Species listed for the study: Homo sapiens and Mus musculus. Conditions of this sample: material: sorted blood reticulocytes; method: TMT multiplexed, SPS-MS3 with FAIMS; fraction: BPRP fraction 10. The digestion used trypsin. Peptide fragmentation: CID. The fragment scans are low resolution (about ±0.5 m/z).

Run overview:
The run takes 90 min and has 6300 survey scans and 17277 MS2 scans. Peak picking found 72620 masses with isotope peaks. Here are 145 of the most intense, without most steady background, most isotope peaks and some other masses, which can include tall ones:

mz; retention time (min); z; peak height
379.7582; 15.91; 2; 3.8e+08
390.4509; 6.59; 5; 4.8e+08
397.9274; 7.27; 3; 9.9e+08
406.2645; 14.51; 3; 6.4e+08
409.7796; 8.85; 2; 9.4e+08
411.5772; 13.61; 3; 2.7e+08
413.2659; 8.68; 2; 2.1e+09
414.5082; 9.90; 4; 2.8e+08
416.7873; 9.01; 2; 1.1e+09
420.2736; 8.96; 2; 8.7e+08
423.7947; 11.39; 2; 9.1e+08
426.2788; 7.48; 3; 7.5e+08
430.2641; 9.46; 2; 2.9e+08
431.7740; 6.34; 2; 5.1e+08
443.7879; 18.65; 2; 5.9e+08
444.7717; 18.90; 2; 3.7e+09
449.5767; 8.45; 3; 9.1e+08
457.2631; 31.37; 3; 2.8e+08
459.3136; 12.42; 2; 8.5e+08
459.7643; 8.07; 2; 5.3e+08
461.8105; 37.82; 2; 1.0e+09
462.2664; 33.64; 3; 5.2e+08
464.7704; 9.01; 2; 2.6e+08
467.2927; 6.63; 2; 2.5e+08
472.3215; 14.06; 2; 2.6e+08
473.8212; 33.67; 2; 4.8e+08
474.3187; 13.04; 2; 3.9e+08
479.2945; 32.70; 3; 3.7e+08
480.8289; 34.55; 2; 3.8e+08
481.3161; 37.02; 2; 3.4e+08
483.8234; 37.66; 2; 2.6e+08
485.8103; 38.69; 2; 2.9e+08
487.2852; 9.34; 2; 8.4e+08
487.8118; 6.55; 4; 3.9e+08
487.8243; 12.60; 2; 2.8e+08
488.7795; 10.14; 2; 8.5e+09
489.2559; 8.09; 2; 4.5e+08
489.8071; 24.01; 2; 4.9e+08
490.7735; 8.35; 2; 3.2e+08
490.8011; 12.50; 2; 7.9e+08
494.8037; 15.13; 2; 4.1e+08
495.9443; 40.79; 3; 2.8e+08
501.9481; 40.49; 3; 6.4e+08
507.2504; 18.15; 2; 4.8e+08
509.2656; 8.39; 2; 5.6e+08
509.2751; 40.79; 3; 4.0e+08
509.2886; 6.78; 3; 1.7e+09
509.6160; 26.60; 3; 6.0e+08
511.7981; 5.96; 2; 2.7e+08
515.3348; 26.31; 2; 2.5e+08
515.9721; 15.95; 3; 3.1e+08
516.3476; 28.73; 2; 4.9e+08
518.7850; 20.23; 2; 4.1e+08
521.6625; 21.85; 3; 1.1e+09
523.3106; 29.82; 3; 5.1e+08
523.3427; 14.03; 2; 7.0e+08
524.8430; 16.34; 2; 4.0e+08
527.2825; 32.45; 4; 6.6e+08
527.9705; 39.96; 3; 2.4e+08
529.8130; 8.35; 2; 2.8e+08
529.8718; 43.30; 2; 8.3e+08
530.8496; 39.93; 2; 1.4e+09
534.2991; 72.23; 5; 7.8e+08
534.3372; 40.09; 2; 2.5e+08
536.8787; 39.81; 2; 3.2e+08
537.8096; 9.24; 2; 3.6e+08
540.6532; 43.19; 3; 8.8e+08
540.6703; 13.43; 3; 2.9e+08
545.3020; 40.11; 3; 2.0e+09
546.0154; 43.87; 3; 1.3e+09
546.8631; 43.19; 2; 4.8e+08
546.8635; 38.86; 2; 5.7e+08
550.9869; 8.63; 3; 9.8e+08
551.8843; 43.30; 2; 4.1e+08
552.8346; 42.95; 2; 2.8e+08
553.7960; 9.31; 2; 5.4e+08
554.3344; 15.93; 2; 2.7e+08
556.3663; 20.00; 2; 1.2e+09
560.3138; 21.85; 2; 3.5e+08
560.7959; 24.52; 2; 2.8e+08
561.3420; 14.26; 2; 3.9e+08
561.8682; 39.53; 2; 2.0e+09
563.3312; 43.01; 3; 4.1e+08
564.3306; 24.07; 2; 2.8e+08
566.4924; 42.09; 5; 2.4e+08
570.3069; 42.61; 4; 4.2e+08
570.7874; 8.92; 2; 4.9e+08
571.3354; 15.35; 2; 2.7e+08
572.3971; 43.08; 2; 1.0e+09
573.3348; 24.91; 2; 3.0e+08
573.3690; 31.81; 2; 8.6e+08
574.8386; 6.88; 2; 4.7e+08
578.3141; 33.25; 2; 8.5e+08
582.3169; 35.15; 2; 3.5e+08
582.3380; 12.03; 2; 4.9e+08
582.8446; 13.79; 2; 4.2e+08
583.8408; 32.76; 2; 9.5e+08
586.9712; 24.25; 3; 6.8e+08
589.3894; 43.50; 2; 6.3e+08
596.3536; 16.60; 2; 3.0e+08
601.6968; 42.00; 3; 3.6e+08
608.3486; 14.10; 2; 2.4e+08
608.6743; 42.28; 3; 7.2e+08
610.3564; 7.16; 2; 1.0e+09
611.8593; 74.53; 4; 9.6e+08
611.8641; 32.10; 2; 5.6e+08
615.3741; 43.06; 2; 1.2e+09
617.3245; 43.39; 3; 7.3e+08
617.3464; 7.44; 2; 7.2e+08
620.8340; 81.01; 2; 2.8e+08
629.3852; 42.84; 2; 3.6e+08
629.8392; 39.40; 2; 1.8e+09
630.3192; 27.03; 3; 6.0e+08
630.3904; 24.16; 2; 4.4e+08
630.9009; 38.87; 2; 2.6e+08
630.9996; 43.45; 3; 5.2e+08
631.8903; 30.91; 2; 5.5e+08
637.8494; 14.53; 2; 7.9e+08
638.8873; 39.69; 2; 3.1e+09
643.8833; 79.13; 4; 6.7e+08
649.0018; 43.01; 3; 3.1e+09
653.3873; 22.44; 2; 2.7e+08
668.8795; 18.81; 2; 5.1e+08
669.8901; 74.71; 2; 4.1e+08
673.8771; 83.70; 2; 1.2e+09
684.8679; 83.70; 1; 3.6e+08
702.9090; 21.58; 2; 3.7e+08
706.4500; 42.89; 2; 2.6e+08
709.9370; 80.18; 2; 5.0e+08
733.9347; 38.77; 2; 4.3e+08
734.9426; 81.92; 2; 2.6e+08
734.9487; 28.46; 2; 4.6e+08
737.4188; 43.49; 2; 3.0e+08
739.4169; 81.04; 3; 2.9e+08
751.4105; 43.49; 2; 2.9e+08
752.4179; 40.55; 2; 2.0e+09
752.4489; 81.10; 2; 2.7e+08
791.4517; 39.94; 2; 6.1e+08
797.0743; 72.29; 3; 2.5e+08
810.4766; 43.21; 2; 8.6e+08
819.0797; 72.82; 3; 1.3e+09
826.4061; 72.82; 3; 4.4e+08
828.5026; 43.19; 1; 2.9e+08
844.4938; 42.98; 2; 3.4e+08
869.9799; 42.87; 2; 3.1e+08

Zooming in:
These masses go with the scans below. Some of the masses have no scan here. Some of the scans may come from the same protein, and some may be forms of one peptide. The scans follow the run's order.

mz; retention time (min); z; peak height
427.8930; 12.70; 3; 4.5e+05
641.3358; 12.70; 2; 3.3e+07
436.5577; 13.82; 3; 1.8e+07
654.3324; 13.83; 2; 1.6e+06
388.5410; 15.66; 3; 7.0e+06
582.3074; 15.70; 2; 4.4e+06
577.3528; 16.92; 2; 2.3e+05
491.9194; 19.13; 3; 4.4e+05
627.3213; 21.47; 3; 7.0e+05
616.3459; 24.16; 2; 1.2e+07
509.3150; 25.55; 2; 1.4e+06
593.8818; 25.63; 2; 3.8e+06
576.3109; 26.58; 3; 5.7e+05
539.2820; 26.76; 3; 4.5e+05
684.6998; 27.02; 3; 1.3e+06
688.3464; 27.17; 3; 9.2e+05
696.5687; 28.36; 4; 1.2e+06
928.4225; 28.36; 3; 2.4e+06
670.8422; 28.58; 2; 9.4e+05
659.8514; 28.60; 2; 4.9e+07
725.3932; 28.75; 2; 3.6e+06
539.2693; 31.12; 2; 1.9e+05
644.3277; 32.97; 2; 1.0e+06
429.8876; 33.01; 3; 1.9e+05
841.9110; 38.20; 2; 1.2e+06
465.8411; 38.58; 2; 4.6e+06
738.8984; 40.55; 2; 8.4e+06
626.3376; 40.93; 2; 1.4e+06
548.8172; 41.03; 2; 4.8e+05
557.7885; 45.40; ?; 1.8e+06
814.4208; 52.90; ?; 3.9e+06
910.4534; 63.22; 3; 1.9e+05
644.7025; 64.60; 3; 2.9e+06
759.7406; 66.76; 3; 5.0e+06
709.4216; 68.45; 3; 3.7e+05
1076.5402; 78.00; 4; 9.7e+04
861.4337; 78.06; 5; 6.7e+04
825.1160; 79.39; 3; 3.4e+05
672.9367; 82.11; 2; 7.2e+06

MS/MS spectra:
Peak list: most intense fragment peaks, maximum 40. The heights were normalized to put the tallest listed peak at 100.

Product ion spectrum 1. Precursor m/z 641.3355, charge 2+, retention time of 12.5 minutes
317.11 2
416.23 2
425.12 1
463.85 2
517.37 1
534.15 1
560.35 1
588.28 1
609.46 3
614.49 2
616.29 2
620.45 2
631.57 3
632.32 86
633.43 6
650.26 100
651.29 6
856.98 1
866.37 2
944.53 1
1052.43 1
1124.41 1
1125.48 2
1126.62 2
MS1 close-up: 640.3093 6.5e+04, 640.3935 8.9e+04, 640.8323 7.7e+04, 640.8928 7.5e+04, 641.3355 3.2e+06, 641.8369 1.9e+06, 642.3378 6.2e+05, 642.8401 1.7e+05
Peak labels:
y5	650.26
b1	317.11
b2	416.23
b4-H2O	614.49
y5 isotope	651.29
Sequences that fit: {"[+229.1629]-SVTDPQSYR": "99%"}
Source protein: Mitochondrial 2-oxodicarboxylate carrier (Slc25a21, Q8BZ09)

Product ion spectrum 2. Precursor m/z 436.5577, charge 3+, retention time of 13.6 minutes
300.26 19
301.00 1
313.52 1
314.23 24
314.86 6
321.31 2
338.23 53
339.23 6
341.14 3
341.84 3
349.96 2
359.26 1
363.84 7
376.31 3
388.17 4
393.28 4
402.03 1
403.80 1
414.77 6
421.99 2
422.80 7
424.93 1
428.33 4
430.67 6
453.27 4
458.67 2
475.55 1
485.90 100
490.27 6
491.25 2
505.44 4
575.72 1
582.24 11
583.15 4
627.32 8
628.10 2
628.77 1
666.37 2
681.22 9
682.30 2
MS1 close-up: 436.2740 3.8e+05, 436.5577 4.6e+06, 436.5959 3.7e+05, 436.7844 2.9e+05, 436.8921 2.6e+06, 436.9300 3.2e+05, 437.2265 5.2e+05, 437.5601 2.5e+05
Peak labels:
y2	338.23
y3	453.27
y4	582.24
y5	681.22
y5++	341.14
b1	393.28
b2	490.27
b3	627.32
b3++	314.23
b4++	363.84
b5++	428.33
b6++	485.90
b2 isotope	491.25
y4 isotope	583.15
y5 isotope	682.30
Sequences that fit: {"[+229.1629]-YPHVEDYR": "99%"}
Source protein: Proteasome activator complex subunit 3 (Psme3, P61290)

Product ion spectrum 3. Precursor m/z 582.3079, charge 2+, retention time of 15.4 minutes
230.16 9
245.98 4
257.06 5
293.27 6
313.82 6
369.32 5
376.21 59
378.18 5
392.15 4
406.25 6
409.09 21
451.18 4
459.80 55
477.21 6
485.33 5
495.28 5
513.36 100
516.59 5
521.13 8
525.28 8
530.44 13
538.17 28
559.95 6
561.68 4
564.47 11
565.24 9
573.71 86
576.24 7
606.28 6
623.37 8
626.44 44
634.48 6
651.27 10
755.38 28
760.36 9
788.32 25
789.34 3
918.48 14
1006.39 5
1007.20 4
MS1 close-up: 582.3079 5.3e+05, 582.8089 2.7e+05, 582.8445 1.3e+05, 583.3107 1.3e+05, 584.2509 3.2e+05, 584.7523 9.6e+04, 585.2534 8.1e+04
Peak labels:
y1	376.21
y2	513.36
y3	626.44
y4	755.38
y4++	378.18
y5	918.48
y5++	459.80
y6++	525.28
b2	245.98
b3	409.09
b4	538.17
b5	651.27
b6	788.32
y2-H2O	495.28
b3-NH3	392.15
b4-NH3	521.13
a6	760.36
prec-H2O++	573.71
b6 isotope	789.34
Sequences that fit: {"NMYELHK[+229.1629]": "99%"}
Source protein: Eukaryotic translation initiation factor 3 subunit F (Eif3f, Q9DCH4)

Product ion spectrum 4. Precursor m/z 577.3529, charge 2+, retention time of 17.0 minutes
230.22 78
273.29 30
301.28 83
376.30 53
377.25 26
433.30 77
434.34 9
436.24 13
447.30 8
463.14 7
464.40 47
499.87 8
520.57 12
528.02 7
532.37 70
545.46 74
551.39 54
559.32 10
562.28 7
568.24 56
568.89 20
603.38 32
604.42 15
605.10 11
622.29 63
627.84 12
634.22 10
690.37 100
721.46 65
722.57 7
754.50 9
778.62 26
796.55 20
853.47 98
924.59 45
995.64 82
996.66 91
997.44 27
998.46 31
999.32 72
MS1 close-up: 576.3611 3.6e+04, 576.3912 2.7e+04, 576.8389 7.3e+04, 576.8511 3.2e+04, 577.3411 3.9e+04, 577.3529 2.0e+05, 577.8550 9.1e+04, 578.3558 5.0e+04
Peak labels:
y1	376.30
y2	433.30
y3	532.37
y4	603.38
y5	690.37
y6	853.47
b1	301.28
b2	464.40
b3	551.39
b4	622.29
b5	721.46
b6	778.62
b2-NH3	447.30
a1	273.29
a2	436.24
prec-H2O++	568.24
y2 isotope	434.34
y4 isotope	604.42
b5 isotope	722.57
Sequences that fit: {"[+229.1629]-AYSAVGK[+229.1629]": "99%"}
Source protein: Proteasome adapter and scaffold protein ECM29 (Ecpas, Q6PDI5)

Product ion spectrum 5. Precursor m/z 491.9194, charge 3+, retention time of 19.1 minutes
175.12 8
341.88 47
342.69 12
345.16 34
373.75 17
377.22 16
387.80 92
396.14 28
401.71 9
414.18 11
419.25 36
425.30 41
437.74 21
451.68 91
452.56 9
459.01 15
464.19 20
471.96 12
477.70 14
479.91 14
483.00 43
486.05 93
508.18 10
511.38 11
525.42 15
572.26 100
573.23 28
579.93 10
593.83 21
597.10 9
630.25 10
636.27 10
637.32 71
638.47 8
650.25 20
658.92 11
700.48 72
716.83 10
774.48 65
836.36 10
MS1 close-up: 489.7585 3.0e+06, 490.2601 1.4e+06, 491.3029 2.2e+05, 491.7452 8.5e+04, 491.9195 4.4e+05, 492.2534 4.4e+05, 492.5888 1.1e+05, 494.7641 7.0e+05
Peak labels:
y1	175.12
y3	425.30
y4	572.26
y5	700.48
y6++	419.25
b1	345.16
b2	508.18
b3	637.32
b4	774.48
b4++	387.80
b5++	451.68
b6++	525.42
b7++	593.83
b8++	650.25
prec-H2O+++	486.05
y4 isotope	573.23
b3 isotope	638.47
Sequences that fit: {"[+229.1629]-DYEHQFHLR": "99%"}
Source protein: Rab GTPase-binding effector protein 1 (Rabep1, O35551)

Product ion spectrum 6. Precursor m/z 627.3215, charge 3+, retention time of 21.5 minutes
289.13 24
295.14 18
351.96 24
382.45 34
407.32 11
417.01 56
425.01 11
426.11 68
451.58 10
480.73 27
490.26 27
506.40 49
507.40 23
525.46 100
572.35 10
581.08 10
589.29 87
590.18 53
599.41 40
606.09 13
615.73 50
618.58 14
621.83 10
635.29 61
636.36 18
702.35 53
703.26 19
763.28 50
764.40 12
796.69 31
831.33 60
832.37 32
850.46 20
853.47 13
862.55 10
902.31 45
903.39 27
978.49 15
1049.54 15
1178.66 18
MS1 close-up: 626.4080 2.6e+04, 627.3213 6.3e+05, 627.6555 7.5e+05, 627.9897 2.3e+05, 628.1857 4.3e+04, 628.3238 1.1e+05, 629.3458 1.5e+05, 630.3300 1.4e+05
Peak labels:
y2	289.13
y3	426.11
y4	589.29
y4++	295.14
y5	702.35
y5++	351.96
y6	831.33
y7	902.31
y7++	451.58
b2	506.40
b3	635.29
b4	763.28
b5	850.46
b6	978.49
b6++	490.26
b7	1049.54
b7++	525.46
b8	1178.66
b11++	796.69
b12++	853.47
y4-NH3	572.35
y6-H2O++	407.32
b6-H2O++	480.73
b3 isotope	636.36
y5 isotope	703.26
b4 isotope	764.40
y6 isotope	832.37
y7 isotope	903.39
Sequences that fit: {"[+229.1629]-YIEQSQAEIYHNR": "99%"}
Source protein: Complex I assembly factor TIMMDC1, mitochondrial (Timmdc1, Q8BUY5)

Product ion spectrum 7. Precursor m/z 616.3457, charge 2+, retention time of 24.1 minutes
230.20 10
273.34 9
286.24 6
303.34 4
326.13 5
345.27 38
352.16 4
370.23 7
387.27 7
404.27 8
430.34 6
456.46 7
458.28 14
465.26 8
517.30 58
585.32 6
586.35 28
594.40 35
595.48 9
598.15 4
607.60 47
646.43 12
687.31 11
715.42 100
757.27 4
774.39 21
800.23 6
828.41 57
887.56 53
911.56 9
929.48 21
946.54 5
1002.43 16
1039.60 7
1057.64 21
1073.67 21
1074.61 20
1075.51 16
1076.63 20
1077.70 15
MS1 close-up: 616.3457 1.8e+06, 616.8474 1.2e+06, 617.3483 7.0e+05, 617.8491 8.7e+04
Peak labels:
y2	303.34
y3	404.27
y4	517.30
y5	646.43
y6	774.39
y7	887.56
b1	345.27
b2	458.28
b3	586.35
b4	715.42
b5	828.41
b6	929.48
b7	1057.64
y2-NH3	286.24
y3-NH3	387.27
b6-H2O	911.56
b7-H2O	1039.60
a2	430.34
prec-H2O++	607.60
Sequences that fit: {"[+229.1629]-DLQEITQR": "99%"}
Source protein: Protein DOP1B (Dop1b, Q3UHQ6)

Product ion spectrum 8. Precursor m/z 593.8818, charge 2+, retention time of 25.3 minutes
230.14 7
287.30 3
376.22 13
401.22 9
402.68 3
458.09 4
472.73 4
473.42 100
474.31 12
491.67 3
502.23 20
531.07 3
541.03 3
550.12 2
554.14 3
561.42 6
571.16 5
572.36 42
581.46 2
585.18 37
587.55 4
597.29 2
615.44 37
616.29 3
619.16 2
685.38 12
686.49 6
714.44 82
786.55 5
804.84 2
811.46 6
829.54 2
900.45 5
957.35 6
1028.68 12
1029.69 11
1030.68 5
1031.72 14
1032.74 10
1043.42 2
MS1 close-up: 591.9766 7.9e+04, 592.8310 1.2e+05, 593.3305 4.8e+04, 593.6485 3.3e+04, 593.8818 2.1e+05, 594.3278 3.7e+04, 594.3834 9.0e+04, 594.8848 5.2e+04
Peak labels:
y1	376.22
y2	473.42
y3	572.36
y4	685.38
y5	786.55
y6	900.45
b1	287.30
b2	401.22
b3	502.23
b4	615.44
b5	714.44
b6	811.46
b4-H2O	597.29
prec-H2O++	585.18
b4 isotope	616.29
Sequences that fit: {"[+229.1629]-GNTIVPK[+229.1629]": "99%"}
Source protein: Protein DOP1B (Dop1b, Q3UHQ6)

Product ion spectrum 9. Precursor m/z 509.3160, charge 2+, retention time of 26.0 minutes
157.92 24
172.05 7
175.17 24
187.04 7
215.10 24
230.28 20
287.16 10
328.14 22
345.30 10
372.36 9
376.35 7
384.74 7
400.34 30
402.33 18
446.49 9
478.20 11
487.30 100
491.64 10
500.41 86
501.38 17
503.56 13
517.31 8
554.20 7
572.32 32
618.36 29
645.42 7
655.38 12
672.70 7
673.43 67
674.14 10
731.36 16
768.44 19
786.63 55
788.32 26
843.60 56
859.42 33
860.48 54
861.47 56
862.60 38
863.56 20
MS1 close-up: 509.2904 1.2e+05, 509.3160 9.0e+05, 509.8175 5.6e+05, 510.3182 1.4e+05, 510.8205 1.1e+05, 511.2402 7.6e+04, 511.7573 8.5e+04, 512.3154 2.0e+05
Peak labels:
y1	175.17
y3	345.30
y5	517.31
y6	618.36
y7	731.36
b1	287.16
b2	400.34
b3	501.38
b4	572.32
b5	673.43
b6	786.63
b7	843.60
b5-H2O	655.38
b6-H2O	768.44
a2	372.36
a5	645.42
prec-H2O++	500.41
Sequences that fit: {"[+229.1629]-GLTATLGR": "99%"}
Source protein: Mitochondrial 2-oxodicarboxylate carrier (Slc25a21, Q8BZ09)

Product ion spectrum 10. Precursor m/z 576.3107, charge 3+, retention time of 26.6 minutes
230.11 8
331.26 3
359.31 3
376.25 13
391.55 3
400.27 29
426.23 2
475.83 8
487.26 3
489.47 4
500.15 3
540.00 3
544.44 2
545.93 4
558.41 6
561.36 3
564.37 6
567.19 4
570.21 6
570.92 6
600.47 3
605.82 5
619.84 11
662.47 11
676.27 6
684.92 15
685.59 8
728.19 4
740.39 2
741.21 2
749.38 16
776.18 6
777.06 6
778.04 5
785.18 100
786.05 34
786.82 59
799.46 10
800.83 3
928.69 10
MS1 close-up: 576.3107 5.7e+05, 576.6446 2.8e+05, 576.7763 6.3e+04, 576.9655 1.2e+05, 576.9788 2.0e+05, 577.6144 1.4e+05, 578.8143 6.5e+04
Peak labels:
y1	376.25
y2	489.47
y5	928.69
y6++	500.15
y7++	564.37
y9++	684.92
b2	487.26
b3	600.47
b5	799.46
b5++	400.27
b6++	475.83
b7++	540.00
b8++	619.84
a1	331.26
Sequences that fit: {"[+229.1629]-EQIQAEQC[+57.0215]LK[+229.1629] with a sodium ion in place of a proton (+21.982 Da) (unlocalised)": "90%"}
Source protein: Rab GTPase-binding effector protein 1 (Rabep1, O35551)

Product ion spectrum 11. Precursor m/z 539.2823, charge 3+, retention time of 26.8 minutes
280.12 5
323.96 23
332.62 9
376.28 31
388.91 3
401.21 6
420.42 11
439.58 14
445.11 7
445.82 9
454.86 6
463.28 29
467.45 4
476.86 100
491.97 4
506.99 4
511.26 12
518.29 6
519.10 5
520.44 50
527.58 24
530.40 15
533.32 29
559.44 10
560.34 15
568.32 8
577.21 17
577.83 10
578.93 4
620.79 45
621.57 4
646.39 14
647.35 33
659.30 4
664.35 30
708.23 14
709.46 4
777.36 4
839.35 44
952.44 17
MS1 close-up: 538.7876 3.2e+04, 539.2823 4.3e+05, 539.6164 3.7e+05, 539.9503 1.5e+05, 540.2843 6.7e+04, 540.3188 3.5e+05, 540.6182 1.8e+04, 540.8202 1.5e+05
Peak labels:
y1	376.28
y2	463.28
y4	664.35
y4++	332.62
y5	777.36
y6++	454.86
b6	708.23
b7	839.35
b7++	420.42
b8	952.44
b8++	476.86
b9++	520.44
b11++	620.79
y3-NH3	560.34
y4-H2O	646.39
y4-NH3	647.35
y6-H2O++	445.82
b10-H2O++	568.32
b10++ or y3	577.21
prec-H2O+++	533.32
Sequences that fit: {"HQEALEMISNSK[+229.1629]": "99%"}
Source protein: Secernin-3 (Scrn3, Q3TMH2)

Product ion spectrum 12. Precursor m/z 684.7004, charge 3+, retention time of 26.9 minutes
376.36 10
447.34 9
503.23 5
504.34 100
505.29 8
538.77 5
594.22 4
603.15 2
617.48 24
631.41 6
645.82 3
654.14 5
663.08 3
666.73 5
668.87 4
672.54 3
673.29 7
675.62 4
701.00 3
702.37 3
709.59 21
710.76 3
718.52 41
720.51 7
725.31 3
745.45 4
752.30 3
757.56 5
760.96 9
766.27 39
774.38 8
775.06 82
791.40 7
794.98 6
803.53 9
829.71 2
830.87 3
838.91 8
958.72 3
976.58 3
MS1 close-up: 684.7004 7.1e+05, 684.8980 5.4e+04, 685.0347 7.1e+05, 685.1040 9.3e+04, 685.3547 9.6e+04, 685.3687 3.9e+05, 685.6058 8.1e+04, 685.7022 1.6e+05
Peak labels:
y1	376.36
y3	617.48
y12++	803.53
b2	447.34
b3 or y2	504.34
b11-H2O++ or y10-NH3++	709.59
b12-H2O++ or y11-H2O++	766.27
b12++ or y11++	775.06
Sequences that fit: {"[+229.1629]-C[+57.0215]GGNEM[+15.9949]DSLLIIQK[+229.1629]": "85%", "other": "15%"}
Source protein: Zinc finger and SCAN domain containing 4, pseudogene 1 (Zscan4-ps1, A0A1C7CYV3)

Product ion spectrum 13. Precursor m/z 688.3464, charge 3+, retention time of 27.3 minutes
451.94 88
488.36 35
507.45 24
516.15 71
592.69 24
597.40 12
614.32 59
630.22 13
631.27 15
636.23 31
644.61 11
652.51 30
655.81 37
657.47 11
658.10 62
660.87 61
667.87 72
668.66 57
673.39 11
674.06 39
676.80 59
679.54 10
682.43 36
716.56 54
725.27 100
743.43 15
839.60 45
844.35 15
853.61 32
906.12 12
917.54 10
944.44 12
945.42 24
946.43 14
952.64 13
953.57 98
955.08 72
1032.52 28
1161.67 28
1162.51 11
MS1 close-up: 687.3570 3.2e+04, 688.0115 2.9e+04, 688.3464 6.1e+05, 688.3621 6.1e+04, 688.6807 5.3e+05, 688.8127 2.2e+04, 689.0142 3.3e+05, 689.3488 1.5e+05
Peak labels:
y7++	516.15
y9++	660.87
y10++	725.27
y12++	839.60
b3	614.32
b4	743.43
b6	1032.52
b7++	592.69
b12++	844.35
y7-H2O++	507.45
b3-NH3	597.40
prec-H2O+++	682.43
Sequences that fit: {"[+229.1629]-RLDEC[+57.0215]EEAFQGTK[+229.1629] + a sodium ion in place of a proton (+21.982 Da) (site open)": "45%", "other": "55%"}
Source protein: Proteasome activator complex subunit 3 (Psme3, P61290), if the peptide is right

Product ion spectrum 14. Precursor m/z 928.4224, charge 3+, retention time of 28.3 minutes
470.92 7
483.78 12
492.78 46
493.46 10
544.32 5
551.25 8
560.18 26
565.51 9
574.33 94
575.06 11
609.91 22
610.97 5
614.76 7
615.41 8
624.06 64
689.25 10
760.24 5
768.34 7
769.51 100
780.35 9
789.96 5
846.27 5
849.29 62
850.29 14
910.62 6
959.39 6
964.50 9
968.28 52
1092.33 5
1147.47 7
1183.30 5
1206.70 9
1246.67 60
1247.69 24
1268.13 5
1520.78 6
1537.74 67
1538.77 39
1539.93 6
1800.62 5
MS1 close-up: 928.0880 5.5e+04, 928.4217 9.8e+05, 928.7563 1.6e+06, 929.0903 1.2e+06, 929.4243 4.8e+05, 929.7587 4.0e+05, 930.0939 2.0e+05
Peak labels:
y8	849.29
y9	964.50
y10	1092.33
y11	1206.70
y14	1537.74
y14++	769.51
b3	544.32
b5	768.34
b7++	492.78
b8	1147.47
b8++	574.33
b9	1246.67
b9++	624.06
b14++	910.62
b15++	968.28
y5-H2O	560.18
y14-NH3	1520.78
y14-H2O++	760.24
b7-H2O++	483.78
b8-H2O++	565.51
b12-H2O++ or y21+++	780.35
y8 isotope	850.29
b9 isotope	1247.69
y14 isotope	1538.77
Sequences that fit: {"[+229.1629]-SQVSHTDYVPSFNQDPSSC[+57.0215]GEGR": "90%"}
Source protein: U5 small nuclear ribonucleoprotein TSSC4 (Tssc4, Q9JHE7)

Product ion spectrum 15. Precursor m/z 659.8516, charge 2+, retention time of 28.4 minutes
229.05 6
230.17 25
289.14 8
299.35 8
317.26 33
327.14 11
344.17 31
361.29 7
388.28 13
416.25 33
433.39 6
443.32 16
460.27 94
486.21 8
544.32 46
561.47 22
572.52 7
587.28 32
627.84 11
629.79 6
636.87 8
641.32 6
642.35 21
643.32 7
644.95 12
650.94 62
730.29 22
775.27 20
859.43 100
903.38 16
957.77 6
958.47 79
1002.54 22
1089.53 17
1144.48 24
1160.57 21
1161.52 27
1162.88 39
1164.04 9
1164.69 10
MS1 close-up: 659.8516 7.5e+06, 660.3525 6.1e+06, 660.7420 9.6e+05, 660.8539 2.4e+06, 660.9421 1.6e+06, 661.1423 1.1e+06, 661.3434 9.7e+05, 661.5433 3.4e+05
Peak labels:
y2	361.29
y3	460.27
y6	775.27
y7	903.38
y8	1002.54
b1	317.26
b2	416.25
b3	544.32
b5	730.29
b6	859.43
b7	958.47
b8	1144.48
y2-NH3	344.17
b4-H2O	641.32
a1	289.14
a2	388.28
y3-NH3 or y7-H2O++	443.32
b4-NH3 or y5-H2O	642.35
prec-H2O++	650.94
Sequences that fit: {"[+229.1629]-SVQDAEVWR": "95%"}
Source protein: E3 ubiquitin-protein ligase TRIM58 (Trim58, Q5NCC9)

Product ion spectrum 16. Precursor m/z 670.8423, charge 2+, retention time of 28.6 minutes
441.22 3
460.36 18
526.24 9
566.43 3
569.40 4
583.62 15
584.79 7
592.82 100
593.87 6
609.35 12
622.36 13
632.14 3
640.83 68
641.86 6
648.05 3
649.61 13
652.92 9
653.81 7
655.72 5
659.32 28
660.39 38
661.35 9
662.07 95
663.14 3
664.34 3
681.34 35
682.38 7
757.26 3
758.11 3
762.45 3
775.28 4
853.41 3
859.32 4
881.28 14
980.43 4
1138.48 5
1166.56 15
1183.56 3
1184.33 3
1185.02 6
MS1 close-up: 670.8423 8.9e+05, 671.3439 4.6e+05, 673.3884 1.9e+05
Peak labels: nothing assigned
Sequences that fit: no confident match

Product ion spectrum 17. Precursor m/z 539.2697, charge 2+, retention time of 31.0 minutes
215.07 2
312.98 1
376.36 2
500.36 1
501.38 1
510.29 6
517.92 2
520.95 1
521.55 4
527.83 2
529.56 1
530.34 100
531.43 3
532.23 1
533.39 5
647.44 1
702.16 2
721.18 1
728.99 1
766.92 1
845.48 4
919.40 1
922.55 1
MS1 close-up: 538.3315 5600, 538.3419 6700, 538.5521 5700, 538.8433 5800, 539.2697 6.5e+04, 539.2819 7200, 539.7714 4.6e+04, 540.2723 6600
Peak labels: nothing assigned
Sequences that fit: unidentified

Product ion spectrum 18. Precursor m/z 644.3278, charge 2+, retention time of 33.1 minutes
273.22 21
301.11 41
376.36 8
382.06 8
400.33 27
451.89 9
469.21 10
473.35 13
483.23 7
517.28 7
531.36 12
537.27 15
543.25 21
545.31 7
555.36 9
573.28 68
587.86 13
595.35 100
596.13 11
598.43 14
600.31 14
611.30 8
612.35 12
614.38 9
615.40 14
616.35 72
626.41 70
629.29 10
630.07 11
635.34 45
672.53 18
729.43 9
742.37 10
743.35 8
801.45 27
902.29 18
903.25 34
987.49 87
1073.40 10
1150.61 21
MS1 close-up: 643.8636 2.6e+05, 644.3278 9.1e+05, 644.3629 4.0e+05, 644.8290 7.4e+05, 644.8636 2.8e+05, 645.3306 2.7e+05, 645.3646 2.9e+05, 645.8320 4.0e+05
Peak labels:
y5	573.28
y6	672.53
y7	801.45
y8	987.49
y9	1150.61
b2	301.11
b4	616.35
y5-H2O	555.36
b3-H2O	469.21
a2	273.22
prec-H2O++	635.34
Sequences that fit: {"HYWEVIVGER": "99%"}
Source protein: E3 ubiquitin-protein ligase TRIM58 (Trim58, Q5NCC9)

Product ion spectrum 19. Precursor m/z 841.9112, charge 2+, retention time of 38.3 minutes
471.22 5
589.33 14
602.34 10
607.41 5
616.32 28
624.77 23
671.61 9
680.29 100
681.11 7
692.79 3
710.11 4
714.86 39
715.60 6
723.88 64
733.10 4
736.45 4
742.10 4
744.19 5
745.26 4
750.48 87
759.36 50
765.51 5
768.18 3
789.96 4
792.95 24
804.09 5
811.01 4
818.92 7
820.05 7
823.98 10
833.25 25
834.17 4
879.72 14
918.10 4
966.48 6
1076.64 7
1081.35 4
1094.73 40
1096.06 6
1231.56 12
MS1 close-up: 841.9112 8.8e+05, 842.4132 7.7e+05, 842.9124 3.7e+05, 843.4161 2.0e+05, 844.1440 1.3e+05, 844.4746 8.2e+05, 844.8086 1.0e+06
Peak labels:
y5	589.33
y9	1081.35
b2	471.22
b3	602.34
b4	765.51
b5	879.72
b6	966.48
b7	1094.73
b8	1231.56
b8++	616.32
b9++	680.29
b10++	723.88
b11++	759.36
b7-H2O	1076.64
prec-H2O++	833.25
Sequences that fit: {"[+229.1629]-LQMYNSQHQSAF": "99%"}
Source protein: Mitoferrin-1 (Slc25a37, Q920G8)

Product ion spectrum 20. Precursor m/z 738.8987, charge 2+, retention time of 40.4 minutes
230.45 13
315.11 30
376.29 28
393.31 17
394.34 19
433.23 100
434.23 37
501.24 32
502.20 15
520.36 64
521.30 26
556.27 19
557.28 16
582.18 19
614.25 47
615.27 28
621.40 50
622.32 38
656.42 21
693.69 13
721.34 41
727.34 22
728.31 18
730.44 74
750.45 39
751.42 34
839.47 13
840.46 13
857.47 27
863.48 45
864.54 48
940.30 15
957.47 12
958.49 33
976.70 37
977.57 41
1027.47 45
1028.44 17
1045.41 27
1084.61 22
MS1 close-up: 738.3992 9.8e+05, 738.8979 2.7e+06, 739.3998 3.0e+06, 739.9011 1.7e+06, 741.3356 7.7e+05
Peak labels:
y1	376.29
y2	433.23
y3	520.36
y4	621.40
y5	750.45
y6	863.48
y7	976.70
y8++	582.18
b3	315.11
b4	501.24
b5	614.25
b6	727.34
b8	957.47
b7-NH3	839.47
b9-NH3	1027.47
y2 isotope	434.23
y3 isotope	521.30
b9-NH3 isotope	1028.44
Sequences that fit: {"NEAWILETSGK[+229.1629]": "99%"}
Source protein: Secernin-3 (Scrn3, Q3TMH2)

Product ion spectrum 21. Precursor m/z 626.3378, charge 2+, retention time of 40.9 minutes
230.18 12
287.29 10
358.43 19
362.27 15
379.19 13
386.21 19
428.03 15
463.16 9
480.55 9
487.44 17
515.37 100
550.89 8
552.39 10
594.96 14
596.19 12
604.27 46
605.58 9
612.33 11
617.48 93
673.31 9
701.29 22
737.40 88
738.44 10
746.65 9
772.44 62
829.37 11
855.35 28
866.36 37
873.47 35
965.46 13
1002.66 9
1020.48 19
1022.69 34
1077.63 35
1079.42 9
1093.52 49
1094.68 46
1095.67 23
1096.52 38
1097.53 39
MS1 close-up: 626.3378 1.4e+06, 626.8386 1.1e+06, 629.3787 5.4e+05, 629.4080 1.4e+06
Peak labels:
y3	379.19
y6	737.40
y7	866.36
y8	965.46
b1	287.29
b2	386.21
b3	515.37
b4	701.29
b5	772.44
b6	873.47
b7	1020.48
b8	1077.63
y4-NH3	463.16
b6-H2O	855.35
prec-H2O++	617.48
y6 isotope	738.44
Sequences that fit: {"[+229.1629]-GVEWATFGR": "99%"}
Source protein: Elongator complex protein 2 (Elp2, Q91WG4)

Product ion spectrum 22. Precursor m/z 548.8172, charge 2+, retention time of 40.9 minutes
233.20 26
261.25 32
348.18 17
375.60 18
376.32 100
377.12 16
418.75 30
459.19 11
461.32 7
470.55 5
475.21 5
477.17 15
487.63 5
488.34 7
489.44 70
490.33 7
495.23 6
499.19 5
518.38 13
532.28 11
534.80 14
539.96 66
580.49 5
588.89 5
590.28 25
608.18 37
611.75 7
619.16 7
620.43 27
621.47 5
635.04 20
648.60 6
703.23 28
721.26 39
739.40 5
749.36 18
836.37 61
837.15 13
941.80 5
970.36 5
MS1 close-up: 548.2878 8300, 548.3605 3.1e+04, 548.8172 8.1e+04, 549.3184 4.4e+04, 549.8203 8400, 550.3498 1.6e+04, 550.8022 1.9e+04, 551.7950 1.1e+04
Peak labels:
y1	376.32
y2	489.44
y3	620.43
y4	749.36
y4++	375.60
y5	836.37
y5++	418.75
y6++	475.21
b2	261.25
b3	348.18
b4	477.17
b5	608.18
b6	721.26
b4-H2O	459.19
b5-H2O	590.28
b6-H2O	703.23
a2	233.20
prec-H2O++	539.96
y2 isotope	490.33
y3 isotope	621.47
Sequences that fit: {"FLSEMLK[+229.1629]": "99%"}
Source protein: Desmoplakin (DSP, P15924, Homo sapiens)

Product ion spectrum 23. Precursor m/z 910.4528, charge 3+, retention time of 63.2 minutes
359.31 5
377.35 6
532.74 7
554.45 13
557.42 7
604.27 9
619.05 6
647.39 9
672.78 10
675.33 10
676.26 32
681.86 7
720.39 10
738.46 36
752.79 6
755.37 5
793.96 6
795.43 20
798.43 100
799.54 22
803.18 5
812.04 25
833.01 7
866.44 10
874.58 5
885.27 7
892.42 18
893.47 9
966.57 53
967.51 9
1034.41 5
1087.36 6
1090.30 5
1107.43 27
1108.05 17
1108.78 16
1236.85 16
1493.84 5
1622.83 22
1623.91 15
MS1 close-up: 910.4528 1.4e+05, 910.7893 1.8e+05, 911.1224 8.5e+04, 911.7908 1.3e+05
Peak labels:
y5	557.42
y8	798.43
y11	1107.43
y11++	554.45
y12	1236.85
y12++	619.05
y13++	675.33
b10++	647.39
b12	1493.84
b13	1622.83
b13++	812.04
b16++	966.57
b19++	1087.36
y21-H2O++	1090.30
b12-H2O++	738.46
b13-H2O++	803.18
y8 isotope	799.54
b13 isotope	1623.91
Sequences that fit: {"[+229.1629]-ESSPSWSTDSSLEPVLPGSPTPSR": "90%"}
Source protein: LIM domain-containing protein 1 (Limd1, Q9QXD8)

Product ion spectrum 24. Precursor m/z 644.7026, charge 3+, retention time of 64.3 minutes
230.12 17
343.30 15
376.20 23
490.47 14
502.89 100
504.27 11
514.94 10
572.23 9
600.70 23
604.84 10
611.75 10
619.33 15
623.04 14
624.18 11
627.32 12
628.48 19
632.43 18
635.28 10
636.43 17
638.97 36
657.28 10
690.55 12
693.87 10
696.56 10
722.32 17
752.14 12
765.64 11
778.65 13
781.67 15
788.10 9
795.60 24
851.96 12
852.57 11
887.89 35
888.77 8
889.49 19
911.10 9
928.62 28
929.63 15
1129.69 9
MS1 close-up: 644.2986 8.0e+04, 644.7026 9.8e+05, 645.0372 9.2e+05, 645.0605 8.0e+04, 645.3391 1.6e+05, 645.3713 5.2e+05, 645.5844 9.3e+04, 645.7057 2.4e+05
Peak labels: nothing assigned
Sequences that fit: not identified

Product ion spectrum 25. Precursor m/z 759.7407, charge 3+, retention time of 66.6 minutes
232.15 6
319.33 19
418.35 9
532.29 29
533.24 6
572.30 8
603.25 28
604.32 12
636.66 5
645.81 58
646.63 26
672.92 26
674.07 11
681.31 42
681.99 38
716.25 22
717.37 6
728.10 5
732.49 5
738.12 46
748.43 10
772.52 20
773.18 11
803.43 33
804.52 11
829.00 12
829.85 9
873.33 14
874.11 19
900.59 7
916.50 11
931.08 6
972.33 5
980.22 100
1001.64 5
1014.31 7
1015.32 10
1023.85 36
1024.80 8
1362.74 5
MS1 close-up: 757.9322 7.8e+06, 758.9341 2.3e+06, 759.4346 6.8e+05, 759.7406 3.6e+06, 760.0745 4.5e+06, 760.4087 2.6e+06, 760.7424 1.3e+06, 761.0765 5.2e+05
Peak labels:
y2	232.15
y3	319.33
y4	418.35
y5	532.29
y6	603.25
y7	716.25
y8	803.43
y9	916.50
b5	772.52
b6	900.59
b8++	572.30
b9++	645.81
b10++	681.31
b11++	738.12
b14++	873.33
b16++	980.22
b17++	1023.85
b13-H2O++	829.00
a7	1001.64
y5 isotope	533.24
y6 isotope	604.32
y7 isotope	717.37
y8 isotope	804.52
Sequences that fit: {"[+229.1629]-TLLNTQENM[+15.9949]ALSLANVSGR": "99%"}
Source protein: Mitoferrin-1 (Slc25a37, Q920G8)

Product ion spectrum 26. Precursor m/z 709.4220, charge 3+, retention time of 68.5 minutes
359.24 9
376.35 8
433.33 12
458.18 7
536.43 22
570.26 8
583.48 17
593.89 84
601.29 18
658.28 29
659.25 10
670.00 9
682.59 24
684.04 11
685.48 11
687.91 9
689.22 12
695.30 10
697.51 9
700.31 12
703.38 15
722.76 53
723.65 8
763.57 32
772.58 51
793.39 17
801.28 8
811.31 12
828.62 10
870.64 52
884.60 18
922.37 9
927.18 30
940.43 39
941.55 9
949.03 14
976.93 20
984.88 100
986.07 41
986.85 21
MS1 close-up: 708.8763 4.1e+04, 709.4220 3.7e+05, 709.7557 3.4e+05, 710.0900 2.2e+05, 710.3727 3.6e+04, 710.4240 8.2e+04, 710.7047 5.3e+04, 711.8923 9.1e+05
Peak labels:
y5	583.48
y6	682.59
y7	811.31
y8	940.43
y11++	763.57
y13++	884.60
b1	359.24
b3	601.29
b5++	536.43
b6++	593.89
b7++	658.28
b8++	722.76
b9++	772.58
b11++	870.64
b12++	927.18
b13++	976.93
prec-H2O+++	703.38
y8 isotope	941.55
Sequences that fit: {"[+229.1629]-ELELK[+229.1629]DEEVPVIVR": "99%"}
Source protein: Centrosomal protein of 152 kDa (Cep152, A2AUM9)

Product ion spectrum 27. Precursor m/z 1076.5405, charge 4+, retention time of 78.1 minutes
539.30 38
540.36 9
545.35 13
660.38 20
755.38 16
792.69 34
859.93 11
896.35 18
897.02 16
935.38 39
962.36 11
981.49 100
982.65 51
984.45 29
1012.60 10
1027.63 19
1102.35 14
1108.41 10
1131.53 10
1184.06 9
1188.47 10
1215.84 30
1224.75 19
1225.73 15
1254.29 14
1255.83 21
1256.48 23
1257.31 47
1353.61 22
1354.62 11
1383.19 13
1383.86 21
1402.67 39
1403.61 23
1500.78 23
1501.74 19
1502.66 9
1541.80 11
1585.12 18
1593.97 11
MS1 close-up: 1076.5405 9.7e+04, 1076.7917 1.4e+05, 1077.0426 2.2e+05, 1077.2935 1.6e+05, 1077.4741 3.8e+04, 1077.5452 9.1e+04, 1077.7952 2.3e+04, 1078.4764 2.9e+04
Peak labels:
y2	539.30
y4	755.38
y6	981.49
y16++	1131.53
y17++	1188.47
y17+++	792.69
y19+++	859.93
y21++	1402.67
y21+++	935.38
y22+++	984.45
b3	545.35
b4	660.38
b7	962.36
b10	1353.61
b11	1500.78
b18++	1256.48
b26+++	1108.41
b30+++	1255.83
b16-H2O++	1012.60
y2 isotope	540.36
y6 isotope	982.65
b10 isotope	1354.62
b11 isotope	1501.74
Sequences that fit: {"[+229.1629]-SIDDTSNFDEFPESDILK[+229.1629]PTVTTSSHPETDYK[+229.1629]": "90%"}
Source protein: Serine/threonine-protein kinase 38 (Stk38, Q91VJ4)

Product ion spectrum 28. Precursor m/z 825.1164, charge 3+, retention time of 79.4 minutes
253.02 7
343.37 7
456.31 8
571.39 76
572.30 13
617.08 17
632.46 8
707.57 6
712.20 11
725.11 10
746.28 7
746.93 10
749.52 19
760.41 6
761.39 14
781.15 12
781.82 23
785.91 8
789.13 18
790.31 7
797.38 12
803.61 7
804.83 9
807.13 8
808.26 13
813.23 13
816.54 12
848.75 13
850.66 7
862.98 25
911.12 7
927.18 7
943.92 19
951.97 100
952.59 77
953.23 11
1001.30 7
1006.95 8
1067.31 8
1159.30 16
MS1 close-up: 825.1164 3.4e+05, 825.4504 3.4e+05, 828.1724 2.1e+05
Peak labels:
y4	749.52
y11++	789.13
y14++	951.97
b1	343.37
b2	456.31
b3	571.39
b9++	632.46
b12++	781.82
b13++	862.98
b3 isotope	572.30
Sequences that fit: {"[+229.1629]-LLDPQTNTEIANYPIYK[+229.1629] plus a sodium ion in place of a proton (+21.982 Da), site not determined": "40%", "other": "60%"}
Source protein: Rab GTPase-activating protein 1 (Rabgap1, A2AWA9), if the peptide is right

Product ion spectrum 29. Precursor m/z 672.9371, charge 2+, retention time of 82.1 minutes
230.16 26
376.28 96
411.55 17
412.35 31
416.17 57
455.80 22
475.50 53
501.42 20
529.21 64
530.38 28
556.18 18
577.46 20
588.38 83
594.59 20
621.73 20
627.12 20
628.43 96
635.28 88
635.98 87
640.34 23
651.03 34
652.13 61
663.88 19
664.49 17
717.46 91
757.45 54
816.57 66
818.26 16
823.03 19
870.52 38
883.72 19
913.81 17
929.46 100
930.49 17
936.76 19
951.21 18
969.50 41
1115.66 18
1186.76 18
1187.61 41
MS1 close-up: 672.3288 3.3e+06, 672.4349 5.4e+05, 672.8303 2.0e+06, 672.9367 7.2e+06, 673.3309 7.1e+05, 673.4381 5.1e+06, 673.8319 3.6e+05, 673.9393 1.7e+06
Peak labels:
y1	376.28
y2	475.50
y3	588.38
y4	717.46
y5	816.57
y6	929.46
b1	416.17
b2	529.21
b3	628.43
b4	757.45
b5	870.52
b6	969.50
a2	501.42
prec-H2O++	663.88
b2 isotope	530.38
y6 isotope	930.49
Sequences that fit: {"[+229.1629]-WLVELVK[+229.1629]": "99%"}
Source protein: Serine/threonine-protein kinase TBK1 (Tbk1, Q9WUN2)

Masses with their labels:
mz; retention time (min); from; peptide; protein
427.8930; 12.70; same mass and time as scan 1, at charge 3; [+229.1629]-SVTDPQSYR; Slc25a21
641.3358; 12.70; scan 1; [+229.1629]-SVTDPQSYR; Slc25a21
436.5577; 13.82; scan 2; [+229.1629]-YPHVEDYR; Psme3
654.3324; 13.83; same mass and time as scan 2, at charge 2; [+229.1629]-YPHVEDYR; Psme3
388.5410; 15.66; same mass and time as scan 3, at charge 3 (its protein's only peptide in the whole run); NMYELHK[+229.1629]; Eif3f (rests on one peptide)
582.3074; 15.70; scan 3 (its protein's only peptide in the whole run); NMYELHK[+229.1629]; Eif3f (rests on one peptide)
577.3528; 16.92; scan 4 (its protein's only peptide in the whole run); [+229.1629]-AYSAVGK[+229.1629]; Ecpas (rests on one peptide)
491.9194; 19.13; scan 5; [+229.1629]-DYEHQFHLR; Rabep1
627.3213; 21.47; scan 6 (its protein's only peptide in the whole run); [+229.1629]-YIEQSQAEIYHNR; Timmdc1 (rests on one peptide)
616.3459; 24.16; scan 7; [+229.1629]-DLQEITQR; Dop1b
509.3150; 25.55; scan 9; [+229.1629]-GLTATLGR; Slc25a21
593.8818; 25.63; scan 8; [+229.1629]-GNTIVPK[+229.1629]; Dop1b
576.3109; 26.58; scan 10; [+229.1629]-EQIQAEQC[+57.0215]LK[+229.1629], carrying a sodium ion in place of a proton (+21.982 Da) at an undetermined site; Rabep1
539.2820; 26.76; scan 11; HQEALEMISNSK[+229.1629]; Scrn3
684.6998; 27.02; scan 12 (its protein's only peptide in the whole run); [+229.1629]-C[+57.0215]GGNEM[+15.9949]DSLLIIQK[+229.1629]; Zscan4-ps1 (rests on one peptide)
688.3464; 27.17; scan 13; [+229.1629]-RLDEC[+57.0215]EEAFQGTK[+229.1629] plus a sodium ion in place of a proton (+21.982 Da), site not determined (only a guess); Psme3, if the peptide is right
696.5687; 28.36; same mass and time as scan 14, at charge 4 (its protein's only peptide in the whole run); [+229.1629]-SQVSHTDYVPSFNQDPSSC[+57.0215]GEGR; Tssc4 (rests on one peptide)
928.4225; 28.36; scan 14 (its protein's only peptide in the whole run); [+229.1629]-SQVSHTDYVPSFNQDPSSC[+57.0215]GEGR; Tssc4 (rests on one peptide)
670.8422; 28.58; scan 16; not assigned; -
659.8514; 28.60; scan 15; [+229.1629]-SVQDAEVWR; Trim58
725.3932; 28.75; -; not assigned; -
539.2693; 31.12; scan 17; not assigned; -
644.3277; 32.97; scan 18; HYWEVIVGER; Trim58
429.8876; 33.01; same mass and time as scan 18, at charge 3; HYWEVIVGER; Trim58
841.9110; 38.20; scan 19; [+229.1629]-LQMYNSQHQSAF; Slc25a37
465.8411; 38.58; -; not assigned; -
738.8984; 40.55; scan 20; NEAWILETSGK[+229.1629]; Scrn3
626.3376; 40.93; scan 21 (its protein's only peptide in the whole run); [+229.1629]-GVEWATFGR; Elp2 (rests on one peptide)
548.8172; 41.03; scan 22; FLSEMLK[+229.1629]; DSP
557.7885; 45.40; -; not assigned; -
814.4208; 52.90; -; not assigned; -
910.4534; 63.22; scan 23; [+229.1629]-ESSPSWSTDSSLEPVLPGSPTPSR; Limd1
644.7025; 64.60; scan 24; not assigned; -
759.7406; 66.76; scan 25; [+229.1629]-TLLNTQENM[+15.9949]ALSLANVSGR; Slc25a37
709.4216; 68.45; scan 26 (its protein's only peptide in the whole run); [+229.1629]-ELELK[+229.1629]DEEVPVIVR; Cep152 (rests on one peptide)
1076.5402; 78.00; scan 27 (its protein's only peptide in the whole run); [+229.1629]-SIDDTSNFDEFPESDILK[+229.1629]PTVTTSSHPETDYK[+229.1629]; Stk38 (rests on one peptide)
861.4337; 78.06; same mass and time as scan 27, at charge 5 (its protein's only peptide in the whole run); [+229.1629]-SIDDTSNFDEFPESDILK[+229.1629]PTVTTSSHPETDYK[+229.1629]; Stk38 (rests on one peptide)
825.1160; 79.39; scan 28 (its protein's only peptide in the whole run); [+229.1629]-LLDPQTNTEIANYPIYK[+229.1629], carrying a sodium ion in place of a proton (+21.982 Da) at an undetermined site (only a guess); Rabgap1, if the peptide is right (rests on one peptide)
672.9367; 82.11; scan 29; [+229.1629]-WLVELVK[+229.1629]; Tbk1

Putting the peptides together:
- Scans 1 and 9: 2 peptides of Mitochondrial 2-oxodicarboxylate carrier (Slc25a21, Q8BZ09). These scans cover residues 45-53 and 170-177 of its 298 residues.
- Scans 5 and 10: 2 peptides of Rab GTPase-binding effector protein 1 (Rabep1, O35551). These scans cover residues 127-135 and 711-720 of its 862 residues.
- Scans 7 and 8: 2 peptides of Protein DOP1B (Dop1b, Q3UHQ6). These scans cover residues 307-313 and 1825-1832 of its 2295 residues.
- Scans 11 and 20: 2 peptides of Secernin-3 (Scrn3, Q3TMH2). These scans cover residues 161-171 and 351-362 of its 418 residues.
- Scans 15 and 18: 2 peptides of E3 ubiquitin-protein ligase TRIM58 (Trim58, Q5NCC9). These scans cover residues 311-319 and 345-354 of its 485 residues.
- Scans 19 and 25: 2 peptides of Mitoferrin-1 (Slc25a37, Q920G8). These scans cover residues 171-182 and 260-278 of its 338 residues.